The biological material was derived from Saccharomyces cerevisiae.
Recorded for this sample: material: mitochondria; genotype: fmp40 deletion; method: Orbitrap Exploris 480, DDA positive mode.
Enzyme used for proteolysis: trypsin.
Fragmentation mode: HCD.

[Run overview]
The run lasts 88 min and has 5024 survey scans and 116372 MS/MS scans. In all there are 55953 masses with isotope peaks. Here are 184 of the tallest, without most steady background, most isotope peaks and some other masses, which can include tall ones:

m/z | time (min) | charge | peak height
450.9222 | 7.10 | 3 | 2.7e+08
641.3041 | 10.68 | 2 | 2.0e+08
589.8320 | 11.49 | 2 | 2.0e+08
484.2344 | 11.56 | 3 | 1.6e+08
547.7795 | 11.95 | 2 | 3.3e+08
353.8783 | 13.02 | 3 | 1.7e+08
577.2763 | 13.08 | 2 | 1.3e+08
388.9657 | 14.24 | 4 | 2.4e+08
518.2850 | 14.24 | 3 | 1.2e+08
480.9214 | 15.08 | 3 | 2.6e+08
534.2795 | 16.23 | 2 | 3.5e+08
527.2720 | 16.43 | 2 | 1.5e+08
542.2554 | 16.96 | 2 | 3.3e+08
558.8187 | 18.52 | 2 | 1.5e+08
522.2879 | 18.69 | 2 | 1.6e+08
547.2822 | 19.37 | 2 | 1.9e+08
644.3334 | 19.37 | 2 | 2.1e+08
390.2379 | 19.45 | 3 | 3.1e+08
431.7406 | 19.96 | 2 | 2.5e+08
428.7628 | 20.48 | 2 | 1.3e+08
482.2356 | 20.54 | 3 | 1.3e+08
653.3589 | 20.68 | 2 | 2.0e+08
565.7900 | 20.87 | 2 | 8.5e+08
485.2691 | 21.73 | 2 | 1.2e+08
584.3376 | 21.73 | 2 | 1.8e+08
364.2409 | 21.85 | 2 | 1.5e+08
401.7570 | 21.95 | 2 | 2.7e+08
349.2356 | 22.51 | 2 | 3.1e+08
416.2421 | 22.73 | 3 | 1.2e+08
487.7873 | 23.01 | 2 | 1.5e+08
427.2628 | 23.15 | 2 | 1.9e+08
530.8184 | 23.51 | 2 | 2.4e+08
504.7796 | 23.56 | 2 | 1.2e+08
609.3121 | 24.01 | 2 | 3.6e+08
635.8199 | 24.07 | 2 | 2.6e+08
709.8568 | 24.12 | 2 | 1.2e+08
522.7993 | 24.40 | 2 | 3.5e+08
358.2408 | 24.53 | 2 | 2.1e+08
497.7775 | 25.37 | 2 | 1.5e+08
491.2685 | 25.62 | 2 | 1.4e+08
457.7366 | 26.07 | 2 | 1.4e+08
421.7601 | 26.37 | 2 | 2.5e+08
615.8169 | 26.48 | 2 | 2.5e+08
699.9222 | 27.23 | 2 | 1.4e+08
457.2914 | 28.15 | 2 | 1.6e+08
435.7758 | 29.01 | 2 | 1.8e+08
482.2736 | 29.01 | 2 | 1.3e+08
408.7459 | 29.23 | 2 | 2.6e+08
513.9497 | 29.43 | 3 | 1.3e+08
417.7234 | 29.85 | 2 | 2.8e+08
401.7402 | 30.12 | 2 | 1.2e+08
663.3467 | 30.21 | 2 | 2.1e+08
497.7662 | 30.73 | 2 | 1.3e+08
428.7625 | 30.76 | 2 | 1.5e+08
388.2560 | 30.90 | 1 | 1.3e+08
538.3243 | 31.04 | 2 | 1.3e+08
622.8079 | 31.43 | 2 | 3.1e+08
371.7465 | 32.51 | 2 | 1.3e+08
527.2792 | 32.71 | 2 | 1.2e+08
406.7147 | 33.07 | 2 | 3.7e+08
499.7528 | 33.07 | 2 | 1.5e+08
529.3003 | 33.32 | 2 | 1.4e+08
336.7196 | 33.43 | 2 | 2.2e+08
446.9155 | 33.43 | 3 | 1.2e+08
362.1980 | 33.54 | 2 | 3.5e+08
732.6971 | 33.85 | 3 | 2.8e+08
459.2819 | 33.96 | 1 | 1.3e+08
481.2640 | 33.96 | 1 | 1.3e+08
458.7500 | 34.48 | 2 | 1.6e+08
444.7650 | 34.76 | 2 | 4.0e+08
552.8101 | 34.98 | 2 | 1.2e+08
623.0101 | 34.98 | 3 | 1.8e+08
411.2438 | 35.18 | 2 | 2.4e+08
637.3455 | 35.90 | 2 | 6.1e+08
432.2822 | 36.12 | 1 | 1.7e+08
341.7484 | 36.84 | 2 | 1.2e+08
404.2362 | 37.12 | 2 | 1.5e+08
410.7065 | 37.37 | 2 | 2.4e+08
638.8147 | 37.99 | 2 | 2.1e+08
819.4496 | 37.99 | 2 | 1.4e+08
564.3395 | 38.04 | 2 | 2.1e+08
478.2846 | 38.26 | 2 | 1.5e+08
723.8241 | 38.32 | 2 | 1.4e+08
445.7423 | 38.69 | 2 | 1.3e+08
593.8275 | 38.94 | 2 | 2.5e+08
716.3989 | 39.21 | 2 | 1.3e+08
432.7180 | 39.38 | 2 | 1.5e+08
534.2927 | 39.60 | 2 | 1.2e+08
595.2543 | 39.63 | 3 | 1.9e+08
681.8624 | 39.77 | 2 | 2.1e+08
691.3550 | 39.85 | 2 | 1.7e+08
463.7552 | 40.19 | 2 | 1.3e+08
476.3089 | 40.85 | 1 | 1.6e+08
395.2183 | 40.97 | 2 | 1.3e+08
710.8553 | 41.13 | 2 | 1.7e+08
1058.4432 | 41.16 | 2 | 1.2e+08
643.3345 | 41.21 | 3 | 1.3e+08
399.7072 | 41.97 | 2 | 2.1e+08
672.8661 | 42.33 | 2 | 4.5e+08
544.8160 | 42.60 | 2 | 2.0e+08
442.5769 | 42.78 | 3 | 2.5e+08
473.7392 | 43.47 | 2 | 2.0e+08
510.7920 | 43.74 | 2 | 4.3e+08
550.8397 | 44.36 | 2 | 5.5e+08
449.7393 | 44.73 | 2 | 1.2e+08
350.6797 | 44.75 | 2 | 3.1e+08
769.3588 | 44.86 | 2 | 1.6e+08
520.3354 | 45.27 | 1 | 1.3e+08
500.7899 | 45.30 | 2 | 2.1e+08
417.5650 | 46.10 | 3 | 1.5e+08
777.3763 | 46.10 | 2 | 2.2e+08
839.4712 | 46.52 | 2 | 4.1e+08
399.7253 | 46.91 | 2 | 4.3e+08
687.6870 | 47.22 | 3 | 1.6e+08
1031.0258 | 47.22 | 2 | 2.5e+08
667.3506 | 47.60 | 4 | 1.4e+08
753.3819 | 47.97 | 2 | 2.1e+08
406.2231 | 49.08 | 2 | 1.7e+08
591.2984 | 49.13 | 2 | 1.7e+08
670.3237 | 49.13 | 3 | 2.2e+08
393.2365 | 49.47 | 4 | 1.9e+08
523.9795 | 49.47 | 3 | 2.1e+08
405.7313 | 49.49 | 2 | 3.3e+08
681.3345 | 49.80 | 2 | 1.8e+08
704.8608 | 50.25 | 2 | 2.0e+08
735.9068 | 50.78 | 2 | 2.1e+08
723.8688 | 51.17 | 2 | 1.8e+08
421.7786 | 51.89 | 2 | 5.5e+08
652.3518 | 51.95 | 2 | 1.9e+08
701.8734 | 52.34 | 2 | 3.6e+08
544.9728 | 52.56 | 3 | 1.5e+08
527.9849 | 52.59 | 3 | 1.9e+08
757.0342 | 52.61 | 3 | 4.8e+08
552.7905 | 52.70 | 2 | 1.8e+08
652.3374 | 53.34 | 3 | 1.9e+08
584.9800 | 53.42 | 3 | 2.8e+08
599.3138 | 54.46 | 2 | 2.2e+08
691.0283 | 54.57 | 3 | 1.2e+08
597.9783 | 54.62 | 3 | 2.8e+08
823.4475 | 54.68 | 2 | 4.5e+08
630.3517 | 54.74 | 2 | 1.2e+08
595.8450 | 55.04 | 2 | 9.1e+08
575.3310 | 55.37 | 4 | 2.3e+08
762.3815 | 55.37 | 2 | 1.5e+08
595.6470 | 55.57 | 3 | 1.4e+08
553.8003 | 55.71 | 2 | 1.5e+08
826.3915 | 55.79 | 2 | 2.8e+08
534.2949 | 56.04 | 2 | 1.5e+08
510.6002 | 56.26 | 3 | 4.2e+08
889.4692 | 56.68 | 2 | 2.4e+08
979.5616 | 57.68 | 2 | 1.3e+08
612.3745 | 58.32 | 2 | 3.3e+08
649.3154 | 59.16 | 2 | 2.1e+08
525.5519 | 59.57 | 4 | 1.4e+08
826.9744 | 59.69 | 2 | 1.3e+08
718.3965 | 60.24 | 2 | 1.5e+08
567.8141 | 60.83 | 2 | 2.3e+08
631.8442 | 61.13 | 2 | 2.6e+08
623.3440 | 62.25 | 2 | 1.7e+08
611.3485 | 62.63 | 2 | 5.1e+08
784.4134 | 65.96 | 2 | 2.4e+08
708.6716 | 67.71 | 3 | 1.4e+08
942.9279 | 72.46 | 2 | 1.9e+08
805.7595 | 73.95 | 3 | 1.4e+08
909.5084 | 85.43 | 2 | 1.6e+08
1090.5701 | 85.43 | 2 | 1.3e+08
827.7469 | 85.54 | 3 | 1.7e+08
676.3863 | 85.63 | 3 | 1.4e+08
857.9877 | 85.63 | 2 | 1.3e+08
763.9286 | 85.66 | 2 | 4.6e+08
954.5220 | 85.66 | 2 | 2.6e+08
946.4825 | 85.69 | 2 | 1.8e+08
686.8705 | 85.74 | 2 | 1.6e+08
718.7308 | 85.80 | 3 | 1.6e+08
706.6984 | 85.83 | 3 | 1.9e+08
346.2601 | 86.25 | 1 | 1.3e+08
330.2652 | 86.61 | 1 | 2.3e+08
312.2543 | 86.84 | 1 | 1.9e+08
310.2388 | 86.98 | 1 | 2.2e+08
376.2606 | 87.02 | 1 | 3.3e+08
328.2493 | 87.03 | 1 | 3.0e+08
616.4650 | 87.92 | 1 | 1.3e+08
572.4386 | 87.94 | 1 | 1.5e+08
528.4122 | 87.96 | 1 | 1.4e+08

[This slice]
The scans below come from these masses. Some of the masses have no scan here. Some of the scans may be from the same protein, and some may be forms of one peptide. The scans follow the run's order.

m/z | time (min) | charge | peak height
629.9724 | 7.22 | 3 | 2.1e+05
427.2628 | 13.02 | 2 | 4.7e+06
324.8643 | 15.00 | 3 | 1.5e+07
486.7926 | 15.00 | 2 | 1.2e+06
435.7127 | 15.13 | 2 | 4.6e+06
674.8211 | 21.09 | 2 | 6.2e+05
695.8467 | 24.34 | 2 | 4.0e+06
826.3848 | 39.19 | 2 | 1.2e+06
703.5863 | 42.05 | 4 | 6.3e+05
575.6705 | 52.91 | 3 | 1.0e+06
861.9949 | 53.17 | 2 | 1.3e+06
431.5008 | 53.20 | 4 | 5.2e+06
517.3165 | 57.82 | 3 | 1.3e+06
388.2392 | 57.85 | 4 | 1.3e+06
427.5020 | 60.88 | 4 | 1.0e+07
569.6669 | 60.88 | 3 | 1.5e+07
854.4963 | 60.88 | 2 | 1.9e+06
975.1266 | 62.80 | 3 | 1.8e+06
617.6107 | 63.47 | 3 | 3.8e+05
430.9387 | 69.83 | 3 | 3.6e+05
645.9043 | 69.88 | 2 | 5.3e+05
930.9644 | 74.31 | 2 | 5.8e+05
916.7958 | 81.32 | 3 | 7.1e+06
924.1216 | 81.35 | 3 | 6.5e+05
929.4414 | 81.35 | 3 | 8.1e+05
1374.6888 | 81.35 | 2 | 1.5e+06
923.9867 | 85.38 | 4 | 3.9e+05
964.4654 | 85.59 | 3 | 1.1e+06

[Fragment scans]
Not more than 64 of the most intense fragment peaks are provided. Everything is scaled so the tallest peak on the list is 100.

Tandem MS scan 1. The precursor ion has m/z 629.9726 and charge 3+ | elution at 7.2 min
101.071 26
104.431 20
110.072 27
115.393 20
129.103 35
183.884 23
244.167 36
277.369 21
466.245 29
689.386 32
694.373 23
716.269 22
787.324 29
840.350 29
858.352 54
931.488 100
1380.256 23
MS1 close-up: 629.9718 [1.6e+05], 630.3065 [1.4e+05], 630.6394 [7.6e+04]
Assignments:
244.167 → y2
689.386 → y6
931.488 → y9
466.245 → y9²⁺
716.269 → b7
787.324 → b8
858.352 → b9
129.103 → y1-H2O
840.350 → b9-H2O
101.071 → immonium Q
Putative peptide: TPTDDAN[Deamidated]AAVGGQDTTKPK, likely

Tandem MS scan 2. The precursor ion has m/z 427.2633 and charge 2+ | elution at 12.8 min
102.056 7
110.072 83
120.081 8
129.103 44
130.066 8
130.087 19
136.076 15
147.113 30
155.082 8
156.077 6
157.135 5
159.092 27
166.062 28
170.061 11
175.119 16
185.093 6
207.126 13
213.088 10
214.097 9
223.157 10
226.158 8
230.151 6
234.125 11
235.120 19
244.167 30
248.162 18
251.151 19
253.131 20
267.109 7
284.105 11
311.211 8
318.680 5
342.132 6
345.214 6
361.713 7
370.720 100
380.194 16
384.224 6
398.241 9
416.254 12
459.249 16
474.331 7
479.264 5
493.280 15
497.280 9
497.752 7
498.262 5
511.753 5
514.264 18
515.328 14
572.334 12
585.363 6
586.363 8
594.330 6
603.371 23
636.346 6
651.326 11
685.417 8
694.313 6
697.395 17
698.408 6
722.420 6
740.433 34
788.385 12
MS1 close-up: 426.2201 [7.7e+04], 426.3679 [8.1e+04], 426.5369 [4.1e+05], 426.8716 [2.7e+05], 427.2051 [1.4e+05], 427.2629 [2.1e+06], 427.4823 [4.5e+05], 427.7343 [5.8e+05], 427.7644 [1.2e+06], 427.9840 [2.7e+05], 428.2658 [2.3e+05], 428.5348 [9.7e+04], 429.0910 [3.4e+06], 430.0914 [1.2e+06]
Assignments:
147.113 → y1
248.162 → y2
474.331 → y4
603.371 → y5
740.433 → y6
370.720 → y6²⁺
251.151 → b2
380.194 → b3
493.280 → b4
129.103 → y1-H2O
130.087 → y1-NH3
230.151 → y2-H2O
585.363 → y5-H2O
722.420 → y6-H2O
361.713 → y6-H2O²⁺
223.157 → a2
267.109 → internal HE
102.056 → immonium E
110.072 → immonium H
Putative peptide: IHELLTK, confident
Another precursor seems to contribute: LREDHHPHLIFHR, 4+, precursor 427.48. Ions: y1 175.119, y3 459.249, b4 514.264, y4 572.334, b5 651.326, y5 685.417, b6 788.385

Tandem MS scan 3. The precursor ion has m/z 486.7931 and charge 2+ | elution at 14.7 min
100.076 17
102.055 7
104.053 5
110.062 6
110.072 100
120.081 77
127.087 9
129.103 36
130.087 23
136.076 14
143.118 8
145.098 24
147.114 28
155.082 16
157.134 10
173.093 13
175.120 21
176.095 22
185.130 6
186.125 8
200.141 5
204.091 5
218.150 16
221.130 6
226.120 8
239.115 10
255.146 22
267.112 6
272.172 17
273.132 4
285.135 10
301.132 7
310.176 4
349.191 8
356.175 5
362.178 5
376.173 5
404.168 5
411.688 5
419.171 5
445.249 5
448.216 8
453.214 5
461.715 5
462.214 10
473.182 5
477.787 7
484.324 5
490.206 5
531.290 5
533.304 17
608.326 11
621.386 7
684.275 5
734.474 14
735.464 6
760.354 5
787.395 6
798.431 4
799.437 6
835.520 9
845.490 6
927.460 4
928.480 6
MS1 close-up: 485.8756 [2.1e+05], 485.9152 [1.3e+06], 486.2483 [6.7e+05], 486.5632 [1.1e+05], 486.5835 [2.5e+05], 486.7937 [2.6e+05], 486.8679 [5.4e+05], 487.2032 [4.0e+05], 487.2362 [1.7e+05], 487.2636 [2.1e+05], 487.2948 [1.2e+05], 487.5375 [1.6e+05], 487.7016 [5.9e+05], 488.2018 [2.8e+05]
Assignments:
175.120 → y1
484.324 → y4
621.386 → y5
734.474 → y6
835.520 → y7
239.115 → b2
477.787 → precursor-H2O²⁺
110.072 → immonium H
Putative peptide: HTLHLPVR, probable / HTLHLVPR, unlikely
The order of two neighbouring residues is in doubt.

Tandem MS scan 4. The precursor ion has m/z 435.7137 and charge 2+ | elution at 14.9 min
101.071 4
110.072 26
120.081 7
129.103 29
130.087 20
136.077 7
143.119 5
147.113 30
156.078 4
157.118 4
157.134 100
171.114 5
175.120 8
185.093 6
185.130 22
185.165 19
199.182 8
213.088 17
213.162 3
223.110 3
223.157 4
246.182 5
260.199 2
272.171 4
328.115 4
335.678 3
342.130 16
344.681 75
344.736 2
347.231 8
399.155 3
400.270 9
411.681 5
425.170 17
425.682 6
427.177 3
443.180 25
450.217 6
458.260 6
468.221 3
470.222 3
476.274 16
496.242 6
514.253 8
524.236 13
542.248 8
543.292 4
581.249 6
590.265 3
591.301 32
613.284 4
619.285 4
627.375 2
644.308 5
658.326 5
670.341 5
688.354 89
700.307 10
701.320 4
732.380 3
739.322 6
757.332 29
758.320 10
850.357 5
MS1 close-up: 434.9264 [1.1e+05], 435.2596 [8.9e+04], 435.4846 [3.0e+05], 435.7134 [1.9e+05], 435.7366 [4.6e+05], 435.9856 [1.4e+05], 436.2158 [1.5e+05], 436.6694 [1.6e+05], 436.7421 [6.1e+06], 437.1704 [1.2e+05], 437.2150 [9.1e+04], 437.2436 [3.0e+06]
Assignments:
175.120 → y1
450.217 → y4
613.284 → y5
700.307 → y6
757.332 → y7
171.114 → b2
739.322 → y7-H2O
143.119 → a2
136.077 → immonium Y
Putative peptide: IGSYSGMR, probable

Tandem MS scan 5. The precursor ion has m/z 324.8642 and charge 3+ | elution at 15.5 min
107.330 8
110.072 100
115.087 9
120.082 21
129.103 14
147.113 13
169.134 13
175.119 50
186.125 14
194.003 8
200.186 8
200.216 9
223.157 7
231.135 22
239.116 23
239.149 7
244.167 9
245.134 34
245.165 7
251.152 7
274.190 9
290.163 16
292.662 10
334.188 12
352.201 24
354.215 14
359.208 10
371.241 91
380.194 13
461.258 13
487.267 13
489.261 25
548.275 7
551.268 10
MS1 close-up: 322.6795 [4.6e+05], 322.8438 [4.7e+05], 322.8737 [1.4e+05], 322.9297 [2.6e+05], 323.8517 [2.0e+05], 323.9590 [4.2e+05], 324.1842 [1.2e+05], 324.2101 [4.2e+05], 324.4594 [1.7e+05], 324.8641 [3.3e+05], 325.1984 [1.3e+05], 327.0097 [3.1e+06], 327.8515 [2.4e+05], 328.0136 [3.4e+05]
Assignments:
175.119 → y1
274.190 → y2
371.241 → y3
186.125 → y3²⁺
239.116 → b2
352.201 → b3
489.261 → b4
245.134 → b4²⁺
354.215 → y3-NH3
334.188 → b3-H2O
223.157 → internal LH-CO
251.152 → internal LH
110.072 → immonium H
Putative peptide: HTLHLPVR, confident

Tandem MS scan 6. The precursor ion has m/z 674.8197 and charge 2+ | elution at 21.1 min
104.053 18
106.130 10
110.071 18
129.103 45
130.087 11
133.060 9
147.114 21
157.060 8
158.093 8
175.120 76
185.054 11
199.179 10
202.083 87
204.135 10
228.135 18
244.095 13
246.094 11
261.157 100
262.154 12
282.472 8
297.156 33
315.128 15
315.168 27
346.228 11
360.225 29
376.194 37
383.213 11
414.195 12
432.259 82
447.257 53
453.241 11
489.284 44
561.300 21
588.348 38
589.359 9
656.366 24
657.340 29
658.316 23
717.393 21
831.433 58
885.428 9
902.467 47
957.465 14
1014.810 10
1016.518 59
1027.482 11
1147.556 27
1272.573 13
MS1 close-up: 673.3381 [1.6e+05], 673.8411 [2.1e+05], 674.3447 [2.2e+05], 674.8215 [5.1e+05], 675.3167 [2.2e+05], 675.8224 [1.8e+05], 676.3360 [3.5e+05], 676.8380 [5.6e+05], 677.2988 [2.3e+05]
Assignments:
175.120 → y1
376.194 → y3
489.284 → y4
588.348 → y5
717.393 → y6
831.433 → y7
902.467 → y8
1016.518 → y9
1147.556 → y10
202.083 → b2
158.093 → y1-NH3
185.054 → b2-NH3
244.095 → internal NE
297.156 → internal ISN-H2O
315.128 → internal ANE
315.168 → internal ISN
104.053 → immonium M
Putative peptide: SNMNANEVISNR, confident

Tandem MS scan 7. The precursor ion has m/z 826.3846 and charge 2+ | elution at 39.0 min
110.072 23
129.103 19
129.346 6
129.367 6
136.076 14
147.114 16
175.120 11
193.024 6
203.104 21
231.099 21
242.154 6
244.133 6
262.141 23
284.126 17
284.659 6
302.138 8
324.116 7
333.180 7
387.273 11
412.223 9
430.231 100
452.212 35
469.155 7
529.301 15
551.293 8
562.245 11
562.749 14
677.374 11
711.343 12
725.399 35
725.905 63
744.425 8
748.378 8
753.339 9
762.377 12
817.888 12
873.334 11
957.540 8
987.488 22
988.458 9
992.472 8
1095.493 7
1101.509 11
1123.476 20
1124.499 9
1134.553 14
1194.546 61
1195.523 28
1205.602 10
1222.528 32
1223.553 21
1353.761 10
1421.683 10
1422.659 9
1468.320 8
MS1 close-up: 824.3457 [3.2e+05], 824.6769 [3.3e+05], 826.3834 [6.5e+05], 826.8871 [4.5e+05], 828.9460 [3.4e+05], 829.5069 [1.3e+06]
Assignments:
147.114 → y1
262.141 → y2
333.180 → y3
430.231 → y4
529.301 → y5
987.488 → y9
1134.553 → y10
1205.602 → y11
1421.683 → y13
711.343 → y13²⁺
231.099 → b2
873.334 → b8
1123.476 → b10
562.245 → b10²⁺
1222.528 → b11
753.339 → b14²⁺
129.103 → y1-H2O
244.133 → y2-H2O
412.223 → y4-H2O
203.104 → a2
1194.546 → a11
817.888 → precursor-NH3²⁺
284.126 → internal PAD
110.072 → immonium H
562.749 → b10²⁺ M+1
Putative peptide: TETDAFGEIHVPADK with a sodium ion in place of a proton (+21.982 Da) (unlocalised), probable

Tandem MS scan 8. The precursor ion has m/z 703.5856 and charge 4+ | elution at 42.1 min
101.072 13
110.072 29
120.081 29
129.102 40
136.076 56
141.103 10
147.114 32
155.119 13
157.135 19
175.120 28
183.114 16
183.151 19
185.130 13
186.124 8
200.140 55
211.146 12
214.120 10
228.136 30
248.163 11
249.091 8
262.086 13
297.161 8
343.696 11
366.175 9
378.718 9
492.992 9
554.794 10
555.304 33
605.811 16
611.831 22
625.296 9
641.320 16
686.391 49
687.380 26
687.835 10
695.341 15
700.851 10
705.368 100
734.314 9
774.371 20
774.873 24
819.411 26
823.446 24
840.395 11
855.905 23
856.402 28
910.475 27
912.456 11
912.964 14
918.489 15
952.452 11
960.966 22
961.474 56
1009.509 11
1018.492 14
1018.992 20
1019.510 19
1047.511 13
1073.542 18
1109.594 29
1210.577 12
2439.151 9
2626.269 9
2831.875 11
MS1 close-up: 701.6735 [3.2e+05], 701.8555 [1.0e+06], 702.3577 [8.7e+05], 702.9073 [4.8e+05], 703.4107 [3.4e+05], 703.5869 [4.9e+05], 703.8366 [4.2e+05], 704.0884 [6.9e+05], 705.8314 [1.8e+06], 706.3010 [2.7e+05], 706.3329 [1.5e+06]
Assignments:
175.120 → y1
686.391 → y6
343.696 → y6²⁺
823.446 → y7
910.475 → y8
1073.542 → y9
1210.577 → y10
605.811 → y10²⁺
774.371 → y13²⁺
855.905 → y14²⁺
912.456 → y15²⁺
960.966 → y16²⁺
1018.492 → y17²⁺
228.136 → b2
952.452 → y16-NH3²⁺
297.161 → b3-H2O
200.140 → a2
110.072 → immonium H
136.076 → immonium Y
774.873 → y13²⁺ M+1
856.402 → y14²⁺ M+1
912.964 → y15²⁺ M+1
1018.992 → y17²⁺ M+1
Putative peptide: NLSTM[Oxidation]NVDPLYSSYHYSHPTLAER, confident

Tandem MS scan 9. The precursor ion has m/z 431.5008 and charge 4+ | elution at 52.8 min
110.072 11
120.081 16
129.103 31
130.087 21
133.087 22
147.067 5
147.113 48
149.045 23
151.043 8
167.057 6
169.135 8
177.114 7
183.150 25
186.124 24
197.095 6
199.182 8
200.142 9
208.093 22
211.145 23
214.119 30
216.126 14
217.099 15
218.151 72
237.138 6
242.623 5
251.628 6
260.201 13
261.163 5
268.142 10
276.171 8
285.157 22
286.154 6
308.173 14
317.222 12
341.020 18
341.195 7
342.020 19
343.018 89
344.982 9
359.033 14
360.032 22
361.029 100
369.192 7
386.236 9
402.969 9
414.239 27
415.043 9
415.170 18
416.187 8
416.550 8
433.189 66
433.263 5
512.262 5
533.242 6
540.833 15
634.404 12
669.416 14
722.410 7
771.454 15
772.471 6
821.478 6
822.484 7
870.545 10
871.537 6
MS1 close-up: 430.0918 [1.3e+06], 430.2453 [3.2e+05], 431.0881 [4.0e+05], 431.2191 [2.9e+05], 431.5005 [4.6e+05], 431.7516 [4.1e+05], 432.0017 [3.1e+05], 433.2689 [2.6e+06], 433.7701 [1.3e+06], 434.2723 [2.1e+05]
Assignments:
147.113 → y1
260.201 → y2
634.404 → y6
771.454 → y7
386.236 → y7²⁺
870.545 → y8
540.833 → y10²⁺
286.154 → b2
433.189 → b3
217.099 → b3²⁺
129.103 → y1-H2O
130.087 → y1-NH3
268.142 → b2-H2O
369.192 → b3-CH4SO
415.170 → b3-H2O
208.093 → b3-H2O²⁺
308.173 → internal VHA
110.072 → immonium H
120.081 → immonium F
Putative peptide: ERM[Oxidation]PLPLVHAFGVLK, confident

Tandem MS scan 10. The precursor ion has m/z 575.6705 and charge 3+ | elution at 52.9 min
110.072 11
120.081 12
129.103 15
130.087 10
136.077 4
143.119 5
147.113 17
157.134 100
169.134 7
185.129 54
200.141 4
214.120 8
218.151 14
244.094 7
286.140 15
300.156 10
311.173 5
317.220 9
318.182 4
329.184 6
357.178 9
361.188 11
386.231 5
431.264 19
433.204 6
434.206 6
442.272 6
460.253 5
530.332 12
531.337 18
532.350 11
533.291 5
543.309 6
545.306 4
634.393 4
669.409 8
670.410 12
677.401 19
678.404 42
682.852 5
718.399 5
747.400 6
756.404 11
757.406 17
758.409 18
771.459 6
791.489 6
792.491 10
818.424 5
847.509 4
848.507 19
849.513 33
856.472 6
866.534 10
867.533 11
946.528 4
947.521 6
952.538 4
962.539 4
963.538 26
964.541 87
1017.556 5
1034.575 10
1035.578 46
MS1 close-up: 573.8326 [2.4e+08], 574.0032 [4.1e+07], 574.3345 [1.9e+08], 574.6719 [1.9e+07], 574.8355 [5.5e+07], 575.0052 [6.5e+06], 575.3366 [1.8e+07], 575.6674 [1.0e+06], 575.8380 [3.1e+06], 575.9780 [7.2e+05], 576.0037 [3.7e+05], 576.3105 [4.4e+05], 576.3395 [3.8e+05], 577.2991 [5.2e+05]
Assignments: nothing assigned
Putative peptide: unassigned

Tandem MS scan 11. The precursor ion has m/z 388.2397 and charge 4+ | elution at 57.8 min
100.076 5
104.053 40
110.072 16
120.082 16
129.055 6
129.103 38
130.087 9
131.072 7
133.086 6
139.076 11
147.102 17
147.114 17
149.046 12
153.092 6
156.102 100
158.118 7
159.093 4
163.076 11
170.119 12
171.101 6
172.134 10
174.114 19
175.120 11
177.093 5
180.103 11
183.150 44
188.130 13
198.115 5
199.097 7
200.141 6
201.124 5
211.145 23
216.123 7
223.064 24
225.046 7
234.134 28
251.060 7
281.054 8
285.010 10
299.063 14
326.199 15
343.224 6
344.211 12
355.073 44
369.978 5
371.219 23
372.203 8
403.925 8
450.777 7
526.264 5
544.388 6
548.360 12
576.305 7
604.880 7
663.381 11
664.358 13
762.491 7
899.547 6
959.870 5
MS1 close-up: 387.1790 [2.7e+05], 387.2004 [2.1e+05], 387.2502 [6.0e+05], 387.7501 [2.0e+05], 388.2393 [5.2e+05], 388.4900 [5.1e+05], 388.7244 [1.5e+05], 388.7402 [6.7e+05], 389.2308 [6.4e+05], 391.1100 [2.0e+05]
Assignments:
147.114 → y1
544.388 → y5
762.491 → y7
899.547 → y8
604.880 → y11²⁺
129.103 → y1-H2O
130.087 → y1-NH3
104.053 → immonium M
110.072 → immonium H
120.082 → immonium F
Putative peptide: MPLPLVHAFGVLKK, probable

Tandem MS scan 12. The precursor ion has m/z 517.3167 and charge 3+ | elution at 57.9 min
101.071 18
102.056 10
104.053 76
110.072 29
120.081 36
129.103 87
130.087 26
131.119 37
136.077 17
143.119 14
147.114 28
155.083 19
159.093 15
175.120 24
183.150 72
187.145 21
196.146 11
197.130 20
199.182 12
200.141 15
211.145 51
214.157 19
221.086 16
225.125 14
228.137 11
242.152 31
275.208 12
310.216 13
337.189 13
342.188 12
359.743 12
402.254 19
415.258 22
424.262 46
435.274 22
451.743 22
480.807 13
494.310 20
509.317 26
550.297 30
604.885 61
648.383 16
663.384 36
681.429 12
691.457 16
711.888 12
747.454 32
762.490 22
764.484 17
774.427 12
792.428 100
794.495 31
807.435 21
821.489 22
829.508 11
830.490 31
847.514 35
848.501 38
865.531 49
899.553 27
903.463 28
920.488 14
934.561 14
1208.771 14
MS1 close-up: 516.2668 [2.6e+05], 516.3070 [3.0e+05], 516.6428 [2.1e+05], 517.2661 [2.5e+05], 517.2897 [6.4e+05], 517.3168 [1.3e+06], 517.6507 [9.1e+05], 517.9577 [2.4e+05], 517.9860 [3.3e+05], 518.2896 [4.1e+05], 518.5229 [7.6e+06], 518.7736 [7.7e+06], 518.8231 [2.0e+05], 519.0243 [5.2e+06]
The same neutral mass as scan 11, at another charge and at about the same time. Shared peaks include that scan's y1, y7, y8 and y11²⁺.
Assignments:
147.114 → y1
275.208 → y2
691.457 → y6
762.490 → y7
899.553 → y8
1208.771 → y11
604.885 → y11²⁺
342.188 → b3
129.103 → y1-H2O
130.087 → y1-NH3
310.216 → internal PLV
104.053 → immonium M
110.072 → immonium H
120.081 → immonium F
Putative peptide: MPLPLVHAFGVLKK, probable
Another precursor seems to contribute: LQEIDLFR, 2+, precursor 517.29. Ions: y1 175.120, b2 242.152, y3 435.274, y5 663.384, y6 792.428, y7 920.488

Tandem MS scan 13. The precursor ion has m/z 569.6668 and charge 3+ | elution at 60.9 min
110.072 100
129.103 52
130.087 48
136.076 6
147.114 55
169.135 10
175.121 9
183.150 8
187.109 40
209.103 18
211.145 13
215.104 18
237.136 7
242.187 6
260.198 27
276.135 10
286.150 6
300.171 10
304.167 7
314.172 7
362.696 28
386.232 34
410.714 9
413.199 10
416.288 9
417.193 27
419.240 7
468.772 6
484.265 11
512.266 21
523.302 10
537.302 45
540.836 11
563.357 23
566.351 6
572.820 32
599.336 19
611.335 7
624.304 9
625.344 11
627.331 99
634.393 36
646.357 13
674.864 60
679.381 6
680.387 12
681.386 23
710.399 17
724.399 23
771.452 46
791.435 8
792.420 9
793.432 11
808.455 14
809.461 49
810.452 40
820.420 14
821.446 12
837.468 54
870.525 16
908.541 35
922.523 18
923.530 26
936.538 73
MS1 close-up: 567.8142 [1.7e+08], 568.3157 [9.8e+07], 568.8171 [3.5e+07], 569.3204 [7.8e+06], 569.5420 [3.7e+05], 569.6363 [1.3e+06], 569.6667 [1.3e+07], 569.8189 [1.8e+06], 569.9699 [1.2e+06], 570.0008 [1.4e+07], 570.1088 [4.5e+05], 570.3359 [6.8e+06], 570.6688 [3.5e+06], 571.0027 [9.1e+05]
Relative to scan 9, this peptide measures about 16.00 Da lighter. Shared peaks include scan 9's b2, y1, y2, y6, y7, y7²⁺, y8 and y10²⁺. Moved by the same mass, divided by the ion's charge: that scan's b3 to 417.193, b3²⁺ to 209.103.
Assignments:
147.114 → y1
260.198 → y2
416.288 → y4
563.357 → y5
634.393 → y6
771.452 → y7
386.232 → y7²⁺
870.525 → y8
540.836 → y10²⁺
286.150 → b2
417.193 → b3
209.103 → b3²⁺
627.331 → b5
314.172 → b5²⁺
362.696 → b6²⁺
837.468 → b7
419.240 → b7²⁺
936.538 → b8
468.772 → b8²⁺
537.302 → b9²⁺
572.820 → b10²⁺
646.357 → b11²⁺
674.864 → b12²⁺
724.399 → b13²⁺
129.103 → y1-H2O
130.087 → y1-NH3
242.187 → y2-H2O
599.336 → a5
908.541 → a8
183.150 → internal PL-CO
211.145 → internal PL
237.136 → internal VH
276.135 → internal AFG
304.167 → internal FGV
110.072 → immonium H
Putative peptide: ERMPLPLVHAFGVLK, confident

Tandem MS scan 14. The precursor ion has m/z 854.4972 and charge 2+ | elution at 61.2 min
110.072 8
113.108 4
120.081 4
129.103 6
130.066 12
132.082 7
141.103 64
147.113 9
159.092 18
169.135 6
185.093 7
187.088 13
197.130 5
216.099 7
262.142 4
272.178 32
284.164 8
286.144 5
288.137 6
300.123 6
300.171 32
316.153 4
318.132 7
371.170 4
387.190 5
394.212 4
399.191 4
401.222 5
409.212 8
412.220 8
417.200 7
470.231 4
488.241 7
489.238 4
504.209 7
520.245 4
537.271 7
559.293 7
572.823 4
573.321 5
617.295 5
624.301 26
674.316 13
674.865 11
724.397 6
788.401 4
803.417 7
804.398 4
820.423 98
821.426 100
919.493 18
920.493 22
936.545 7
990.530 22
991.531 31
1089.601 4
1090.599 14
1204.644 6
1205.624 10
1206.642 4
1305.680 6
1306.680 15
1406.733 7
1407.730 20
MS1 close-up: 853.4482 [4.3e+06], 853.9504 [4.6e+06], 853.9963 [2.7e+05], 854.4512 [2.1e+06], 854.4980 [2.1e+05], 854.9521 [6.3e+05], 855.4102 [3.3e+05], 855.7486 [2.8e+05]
Assignments:
147.113 → y1
417.200 → b3
936.545 → b8
572.823 → b10²⁺
674.865 → b12²⁺
724.397 → b13²⁺
129.103 → y1-H2O
820.423 → b7-NH3
919.493 → b8-NH3
110.072 → immonium H
120.081 → immonium F
573.321 → b10²⁺ M+1
821.426 → b7-NH3 M+1
920.493 → b8-NH3 M+1
Putative peptide: ERMPLPLVHAFGVLK isolated at M+1, unlikely

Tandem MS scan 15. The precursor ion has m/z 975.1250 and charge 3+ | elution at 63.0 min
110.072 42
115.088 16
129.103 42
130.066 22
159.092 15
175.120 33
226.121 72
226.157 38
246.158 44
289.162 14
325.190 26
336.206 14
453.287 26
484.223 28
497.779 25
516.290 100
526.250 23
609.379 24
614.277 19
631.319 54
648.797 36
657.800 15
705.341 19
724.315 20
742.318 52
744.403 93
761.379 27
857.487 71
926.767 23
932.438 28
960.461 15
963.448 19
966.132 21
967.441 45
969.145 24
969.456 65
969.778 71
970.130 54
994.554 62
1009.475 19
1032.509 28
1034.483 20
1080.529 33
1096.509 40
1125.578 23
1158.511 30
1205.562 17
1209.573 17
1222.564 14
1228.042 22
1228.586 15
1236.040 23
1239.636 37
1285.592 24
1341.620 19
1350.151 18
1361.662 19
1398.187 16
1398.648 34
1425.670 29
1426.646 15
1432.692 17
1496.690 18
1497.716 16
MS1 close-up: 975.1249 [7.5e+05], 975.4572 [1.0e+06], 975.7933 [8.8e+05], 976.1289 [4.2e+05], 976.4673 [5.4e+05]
Assignments:
175.120 → y1
246.158 → y2
761.379 → y7
1009.475 → y9
1096.509 → y10
1209.573 → y11
1425.670 → y13
1496.690 → y14
614.277 → b10²⁺
657.800 → b11²⁺
1032.509 → y10-CH4SO
1361.662 → y13-CH4SO
1432.692 → y14-CH4SO
648.797 → b11-H2O²⁺
705.341 → b12-H2O²⁺
969.456 → precursor-NH3³⁺
110.072 → immonium H
Putative peptide: MHQLSEPQIM[Dioxidation]SIASELSTM[Oxidation]TIEGDAR, unlikely / M[Dioxidation]HQLSEPQIMSIASELSTM[Oxidation]TIEGDAR, unlikely
Positional isomers that this scan does not fully resolve.

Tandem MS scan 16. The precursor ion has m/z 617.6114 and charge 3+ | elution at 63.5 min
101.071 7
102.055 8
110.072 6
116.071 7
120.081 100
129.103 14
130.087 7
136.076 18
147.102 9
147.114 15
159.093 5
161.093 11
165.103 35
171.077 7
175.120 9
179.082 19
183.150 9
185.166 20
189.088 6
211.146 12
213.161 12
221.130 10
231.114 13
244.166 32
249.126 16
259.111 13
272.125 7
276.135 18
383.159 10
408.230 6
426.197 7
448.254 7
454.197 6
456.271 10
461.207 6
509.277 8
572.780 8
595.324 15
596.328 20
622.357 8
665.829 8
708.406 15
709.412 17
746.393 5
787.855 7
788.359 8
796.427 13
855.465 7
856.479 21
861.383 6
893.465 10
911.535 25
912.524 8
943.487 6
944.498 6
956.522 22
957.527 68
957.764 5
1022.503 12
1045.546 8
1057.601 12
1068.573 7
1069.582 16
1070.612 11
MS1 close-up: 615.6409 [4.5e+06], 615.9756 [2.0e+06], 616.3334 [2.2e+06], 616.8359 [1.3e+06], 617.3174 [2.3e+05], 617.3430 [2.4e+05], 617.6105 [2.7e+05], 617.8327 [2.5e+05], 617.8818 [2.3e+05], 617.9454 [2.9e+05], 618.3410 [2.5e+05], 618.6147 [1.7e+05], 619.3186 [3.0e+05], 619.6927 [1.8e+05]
Assignments:
147.114 → y1
244.166 → y2
572.780 → y10²⁺
665.829 → y11²⁺
787.855 → y13²⁺
861.383 → y14²⁺
129.103 → y1-H2O
130.087 → y1-NH3
259.111 → b2-H2O
102.055 → a1
249.126 → a2
110.072 → immonium H
120.081 → immonium F
159.093 → immonium W
788.359 → y13²⁺ M+1
Putative peptide: EFDEWVVPEHMLGPK and a calcium ion in place of two protons (+37.947 Da), position not fixed by the fragments, possible

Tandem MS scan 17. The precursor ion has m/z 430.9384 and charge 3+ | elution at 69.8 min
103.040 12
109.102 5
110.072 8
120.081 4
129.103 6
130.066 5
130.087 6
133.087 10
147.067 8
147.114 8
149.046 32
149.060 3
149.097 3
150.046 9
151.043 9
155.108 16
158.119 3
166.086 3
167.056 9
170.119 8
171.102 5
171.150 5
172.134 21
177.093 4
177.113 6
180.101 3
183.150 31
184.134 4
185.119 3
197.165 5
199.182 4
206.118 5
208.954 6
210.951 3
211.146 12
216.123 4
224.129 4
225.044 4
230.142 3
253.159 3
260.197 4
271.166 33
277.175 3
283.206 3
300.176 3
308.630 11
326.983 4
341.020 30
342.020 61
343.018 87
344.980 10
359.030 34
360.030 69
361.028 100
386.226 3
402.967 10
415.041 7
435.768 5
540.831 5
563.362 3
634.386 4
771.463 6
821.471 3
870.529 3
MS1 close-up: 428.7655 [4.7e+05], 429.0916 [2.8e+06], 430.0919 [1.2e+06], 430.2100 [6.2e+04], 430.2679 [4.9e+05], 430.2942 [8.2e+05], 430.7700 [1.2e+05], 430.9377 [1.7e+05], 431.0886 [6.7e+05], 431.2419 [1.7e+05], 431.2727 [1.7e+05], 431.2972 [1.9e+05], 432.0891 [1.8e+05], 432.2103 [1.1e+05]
Against scan 13, this peptide measures about 416.19 Da lighter. The peaks in common include scan 13's y1, y2, y5, y6, y7, y7²⁺, y8 and y10²⁺. Shifted by that mass: scan 13's b5 to 211.146 (b2 here).
Assignments:
147.114 → y1
260.197 → y2
563.362 → y5
634.386 → y6
771.463 → y7
386.226 → y7²⁺
870.529 → y8
435.768 → y8²⁺
540.831 → y10²⁺
211.146 → b2
129.103 → y1-H2O
130.087 → y1-NH3
183.150 → a2
110.072 → immonium H
120.081 → immonium F
Putative peptide: PLPLVHAFGVLK, probable

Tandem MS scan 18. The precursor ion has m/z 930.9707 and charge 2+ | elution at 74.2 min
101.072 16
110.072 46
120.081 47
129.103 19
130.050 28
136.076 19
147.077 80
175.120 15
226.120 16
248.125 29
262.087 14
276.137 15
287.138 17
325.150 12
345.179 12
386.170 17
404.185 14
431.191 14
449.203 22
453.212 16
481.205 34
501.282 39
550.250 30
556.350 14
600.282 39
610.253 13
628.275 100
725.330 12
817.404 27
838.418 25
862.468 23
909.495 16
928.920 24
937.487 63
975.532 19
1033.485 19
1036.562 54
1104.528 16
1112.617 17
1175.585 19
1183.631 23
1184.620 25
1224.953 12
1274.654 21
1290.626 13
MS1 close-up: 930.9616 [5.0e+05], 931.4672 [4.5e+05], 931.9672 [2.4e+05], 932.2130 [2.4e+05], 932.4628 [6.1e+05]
Assignments:
147.077 → y1
248.125 → y2
449.203 → y5
550.250 → y6
481.205 → b4
628.275 → b5
725.330 → b6
838.418 → b7
937.487 → b8
1036.562 → b9
1183.631 → b10
130.050 → y1-NH3
287.138 → y3-H2O
431.191 → y5-H2O
453.212 → a4
600.282 → a5
909.495 → a8
276.137 → internal FQ
556.350 → internal PLVVF
101.072 → immonium Q
110.072 → immonium H
120.081 → immonium F
Putative peptide: LDDHFPLVVFQTGSGTQ, probable

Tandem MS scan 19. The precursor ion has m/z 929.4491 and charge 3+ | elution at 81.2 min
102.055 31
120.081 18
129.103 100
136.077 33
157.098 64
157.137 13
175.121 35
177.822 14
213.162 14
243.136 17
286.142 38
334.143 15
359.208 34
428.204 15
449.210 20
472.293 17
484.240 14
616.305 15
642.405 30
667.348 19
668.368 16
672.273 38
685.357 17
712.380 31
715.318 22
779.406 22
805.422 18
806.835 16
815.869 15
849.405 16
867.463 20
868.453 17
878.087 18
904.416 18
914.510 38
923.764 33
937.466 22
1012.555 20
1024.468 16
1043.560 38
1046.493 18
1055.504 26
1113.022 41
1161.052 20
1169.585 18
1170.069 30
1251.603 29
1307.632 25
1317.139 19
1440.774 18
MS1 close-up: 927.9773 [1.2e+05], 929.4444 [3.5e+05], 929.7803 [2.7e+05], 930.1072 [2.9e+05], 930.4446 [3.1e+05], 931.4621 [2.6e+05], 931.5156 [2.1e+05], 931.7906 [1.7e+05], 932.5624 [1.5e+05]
Assignments:
175.121 → y1
359.208 → y3
472.293 → y4
642.405 → y6
914.510 → y9
1043.560 → y10
1055.504 → y19²⁺
1113.022 → y20²⁺
1169.585 → y21²⁺
157.098 → b2
286.142 → b3
449.210 → b4
1046.493 → y19-H2O²⁺
1161.052 → y21-NH3²⁺
129.103 → a2
923.764 → precursor-NH3³⁺
243.136 → internal LE
102.055 → immonium E
136.077 → immonium Y
Putative peptide: GVEYLDLEEEQLSSLEGSQGLIPSR and a potassium ion in place of a proton (+37.956 Da), position not fixed by the fragments, possible

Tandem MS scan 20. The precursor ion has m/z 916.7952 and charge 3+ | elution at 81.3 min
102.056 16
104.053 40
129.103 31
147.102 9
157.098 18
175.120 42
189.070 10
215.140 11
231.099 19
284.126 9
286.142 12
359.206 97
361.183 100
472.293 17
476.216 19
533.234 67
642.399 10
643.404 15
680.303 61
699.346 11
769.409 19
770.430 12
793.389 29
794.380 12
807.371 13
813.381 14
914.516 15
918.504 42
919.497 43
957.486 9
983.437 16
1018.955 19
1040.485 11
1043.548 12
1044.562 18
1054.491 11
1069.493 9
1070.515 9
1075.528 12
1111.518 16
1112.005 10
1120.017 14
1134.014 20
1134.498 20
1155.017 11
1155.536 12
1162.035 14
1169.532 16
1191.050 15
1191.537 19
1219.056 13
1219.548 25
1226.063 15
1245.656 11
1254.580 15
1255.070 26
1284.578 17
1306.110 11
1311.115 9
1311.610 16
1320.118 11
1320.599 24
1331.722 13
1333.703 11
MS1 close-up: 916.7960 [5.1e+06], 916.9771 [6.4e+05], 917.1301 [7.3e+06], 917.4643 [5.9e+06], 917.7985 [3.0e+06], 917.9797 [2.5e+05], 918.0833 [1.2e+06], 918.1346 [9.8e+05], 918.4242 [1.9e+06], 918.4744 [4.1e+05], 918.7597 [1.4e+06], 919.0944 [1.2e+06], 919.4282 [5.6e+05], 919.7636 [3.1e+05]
Assignments:
175.120 → y1
359.206 → y3
472.293 → y4
642.399 → y6
914.516 → y9
1043.548 → y10
157.098 → b2
286.142 → b3
129.103 → a2
102.056 → immonium E
Putative peptide: GVEYLDLEEEQLSSLEGSQGLIPSR, probable

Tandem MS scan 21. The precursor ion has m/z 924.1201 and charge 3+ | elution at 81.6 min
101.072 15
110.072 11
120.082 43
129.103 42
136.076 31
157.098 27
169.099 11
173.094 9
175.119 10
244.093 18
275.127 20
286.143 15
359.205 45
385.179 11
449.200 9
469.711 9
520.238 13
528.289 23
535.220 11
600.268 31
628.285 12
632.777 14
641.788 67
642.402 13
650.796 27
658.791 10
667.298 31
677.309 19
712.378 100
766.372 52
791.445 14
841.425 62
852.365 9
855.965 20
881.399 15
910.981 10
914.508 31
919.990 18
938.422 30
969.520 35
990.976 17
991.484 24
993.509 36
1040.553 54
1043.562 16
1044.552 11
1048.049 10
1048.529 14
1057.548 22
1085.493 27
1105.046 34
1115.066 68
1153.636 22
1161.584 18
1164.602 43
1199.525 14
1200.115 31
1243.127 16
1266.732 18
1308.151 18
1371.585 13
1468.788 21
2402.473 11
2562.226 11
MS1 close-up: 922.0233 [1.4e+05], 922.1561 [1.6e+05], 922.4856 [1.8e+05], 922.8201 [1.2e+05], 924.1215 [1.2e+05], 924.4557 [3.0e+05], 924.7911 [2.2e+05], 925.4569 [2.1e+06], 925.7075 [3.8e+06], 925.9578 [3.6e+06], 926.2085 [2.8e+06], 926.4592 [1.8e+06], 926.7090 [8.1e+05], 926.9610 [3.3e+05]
Relative to scan 20, the neutral mass is about 21.97 Da heavier. The peaks in common include that scan's b2, b3, y1, y3, y6, y9 and y10.
Assignments:
175.119 → y1
359.205 → y3
642.402 → y6
914.508 → y9
1043.562 → y10
990.976 → y18²⁺
1105.046 → y20²⁺
1161.584 → y21²⁺
1243.127 → y22²⁺
157.098 → b2
286.143 → b3
449.200 → b4
677.309 → b6
1199.525 → b10
129.103 → a2
101.072 → immonium Q
136.076 → immonium Y
991.484 → y18²⁺ M+1
Putative peptide: GVEYLDLEEEQLSSLEGSQGLIPSR with a sodium ion in place of a proton (+21.982 Da); the site is not settled, probable

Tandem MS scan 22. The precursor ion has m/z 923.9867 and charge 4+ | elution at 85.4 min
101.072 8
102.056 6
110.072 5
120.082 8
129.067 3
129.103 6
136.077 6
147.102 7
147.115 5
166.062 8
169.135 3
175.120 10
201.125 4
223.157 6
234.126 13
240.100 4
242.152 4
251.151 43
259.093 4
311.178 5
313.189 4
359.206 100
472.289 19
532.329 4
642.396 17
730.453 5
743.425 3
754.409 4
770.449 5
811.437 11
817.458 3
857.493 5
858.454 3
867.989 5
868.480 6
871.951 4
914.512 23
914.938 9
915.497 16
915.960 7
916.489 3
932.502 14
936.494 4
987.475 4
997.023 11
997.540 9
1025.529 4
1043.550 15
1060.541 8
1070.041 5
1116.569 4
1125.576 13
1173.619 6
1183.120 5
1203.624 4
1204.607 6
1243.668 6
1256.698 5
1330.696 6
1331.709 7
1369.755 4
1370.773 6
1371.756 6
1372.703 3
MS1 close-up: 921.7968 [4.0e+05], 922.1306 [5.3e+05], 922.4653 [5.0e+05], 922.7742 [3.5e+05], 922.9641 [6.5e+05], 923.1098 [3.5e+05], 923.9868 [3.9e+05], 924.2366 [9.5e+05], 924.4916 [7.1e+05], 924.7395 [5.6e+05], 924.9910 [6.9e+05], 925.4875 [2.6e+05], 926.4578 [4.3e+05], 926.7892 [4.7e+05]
Against scan 20, the neutral mass is about 944.55 Da heavier. The peaks in common include that scan's y1, y3, y4, y6, y9 and y10.
Assignments:
175.120 → y1
359.206 → y3
472.289 → y4
642.396 → y6
770.449 → y7
857.493 → y8
914.512 → y9
1043.550 → y10
1243.668 → y12
1330.696 → y13
251.151 → b2
532.329 → b5
817.458 → b8
811.437 → b15²⁺
867.989 → b16²⁺
932.502 → b17²⁺
997.023 → b18²⁺
1125.576 → b20²⁺
1173.619 → b33³⁺
313.189 → y6-NH3²⁺
1025.529 → y10-H2O
1116.569 → b20-H2O²⁺
223.157 → a2
129.067 → internal AG
201.125 → internal LS
242.152 → internal QL
259.093 → internal EE
101.072 → immonium Q
102.056 → immonium E
110.072 → immonium H
136.077 → immonium Y
1331.709 → y13 M+1
Putative peptide: LHPLAGLDKGVEYLDLEEEQLSSLEGSQGLIPSR, confident

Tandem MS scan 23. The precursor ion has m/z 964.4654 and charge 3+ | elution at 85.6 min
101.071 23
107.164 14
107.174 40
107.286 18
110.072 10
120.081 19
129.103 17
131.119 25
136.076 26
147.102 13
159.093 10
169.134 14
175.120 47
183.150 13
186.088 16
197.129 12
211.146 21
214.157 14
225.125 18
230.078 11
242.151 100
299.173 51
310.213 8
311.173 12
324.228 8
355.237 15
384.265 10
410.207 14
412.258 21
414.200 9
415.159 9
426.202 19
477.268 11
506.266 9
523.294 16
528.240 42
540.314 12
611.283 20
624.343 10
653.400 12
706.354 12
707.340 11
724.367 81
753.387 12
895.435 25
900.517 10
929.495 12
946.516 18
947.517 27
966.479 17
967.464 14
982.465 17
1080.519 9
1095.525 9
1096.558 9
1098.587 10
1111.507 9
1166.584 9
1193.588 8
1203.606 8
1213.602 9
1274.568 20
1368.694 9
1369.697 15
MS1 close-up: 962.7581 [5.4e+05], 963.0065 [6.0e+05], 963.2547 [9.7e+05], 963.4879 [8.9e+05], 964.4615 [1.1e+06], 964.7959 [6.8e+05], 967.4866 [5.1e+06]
Assignments:
175.120 → y1
1193.588 → y11
1080.519 → b9
101.071 → immonium Q
110.072 → immonium H
Putative peptide: M[Oxidation]HQLSEPQIMSIASELSTMTIEGDAR, possible / EILSNPWNNTEENSESFEQALRKR, unlikely
The fragments do not clearly separate these candidates.

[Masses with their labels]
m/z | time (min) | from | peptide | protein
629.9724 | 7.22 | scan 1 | TPTDDAN[Deamidated]AAVGGQDTTKPK (uncertain) | TIM23, if the peptide is right
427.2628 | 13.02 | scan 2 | IHELLTK | FUM1
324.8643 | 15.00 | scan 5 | HTLHLPVR | SWS2
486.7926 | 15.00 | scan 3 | HTLHLPVR | SWS2
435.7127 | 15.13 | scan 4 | IGSYSGMR | SWS2
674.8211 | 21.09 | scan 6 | SNMNANEVISNR | FUM1
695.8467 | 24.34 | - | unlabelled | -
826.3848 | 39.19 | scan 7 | TETDAFGEIHVPADK plus a sodium ion in place of a proton (+21.982 Da), site not determined | FUM1
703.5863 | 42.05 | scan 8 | NLSTM[Oxidation]NVDPLYSSYHYSHPTLAER | STE24
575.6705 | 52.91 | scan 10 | unlabelled | -
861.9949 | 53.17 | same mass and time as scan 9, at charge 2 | ERM[Oxidation]PLPLVHAFGVLK | FUM1
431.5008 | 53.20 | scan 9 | ERM[Oxidation]PLPLVHAFGVLK | FUM1
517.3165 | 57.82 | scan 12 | MPLPLVHAFGVLKK | FUM1
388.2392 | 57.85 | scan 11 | MPLPLVHAFGVLKK | FUM1
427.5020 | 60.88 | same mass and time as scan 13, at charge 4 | ERMPLPLVHAFGVLK | FUM1
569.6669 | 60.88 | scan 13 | ERMPLPLVHAFGVLK | FUM1
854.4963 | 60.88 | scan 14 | ERMPLPLVHAFGVLK isolated at M+1 (only a guess) | FUM1, if the peptide is right
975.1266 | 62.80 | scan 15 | MHQLSEPQIM[Dioxidation]SIASELSTM[Oxidation]TIEGDAR (only a guess) | SWS2, if the peptide is right
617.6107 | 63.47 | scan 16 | EFDEWVVPEHMLGPK and a calcium ion in place of two protons (+37.947 Da), position not fixed by the fragments (only a guess) | FUM1, if the peptide is right
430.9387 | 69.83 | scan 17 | PLPLVHAFGVLK | FUM1
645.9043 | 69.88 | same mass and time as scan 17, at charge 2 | PLPLVHAFGVLK | FUM1
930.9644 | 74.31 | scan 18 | LDDHFPLVVFQTGSGTQ | FUM1
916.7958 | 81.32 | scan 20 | GVEYLDLEEEQLSSLEGSQGLIPSR | TIM23
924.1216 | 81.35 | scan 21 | GVEYLDLEEEQLSSLEGSQGLIPSR with a sodium ion in place of a proton (+21.982 Da); the site is not settled | TIM23
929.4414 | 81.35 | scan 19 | GVEYLDLEEEQLSSLEGSQGLIPSR + a potassium ion in place of a proton (+37.956 Da) (site open) (only a guess) | TIM23, if the peptide is right
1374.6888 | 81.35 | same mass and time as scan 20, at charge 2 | GVEYLDLEEEQLSSLEGSQGLIPSR | TIM23
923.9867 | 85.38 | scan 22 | LHPLAGLDKGVEYLDLEEEQLSSLEGSQGLIPSR | TIM23
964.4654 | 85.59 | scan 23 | M[Oxidation]HQLSEPQIMSIASELSTMTIEGDAR (uncertain) | SWS2, if the peptide is right

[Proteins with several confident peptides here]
- Scans 2, 6, 7, 9, 11, 12, 13, 17 and 18: 7 peptides of Fumarate hydratase, mitochondrial (FUM1, P08417). These scans cover residues 30-44, 64-79, 111-139 and 423-429 of its 488 residues. Scans 14 and 16 may belong here too.
- Scans 3, 4 and 5: 2 peptides of Small ribosomal subunit protein uS13m (SWS2, P53937). These scans cover residues 85-100 of its 143 residues. Scans 15 and 23 may belong here too.
- Scans 20, 21 and 22: 2 peptides of Mitochondrial import inner membrane translocase subunit TIM23 (TIM23, P32897). These scans cover residues 58-91 of its 222 residues. Scans 1 and 19 may belong here too.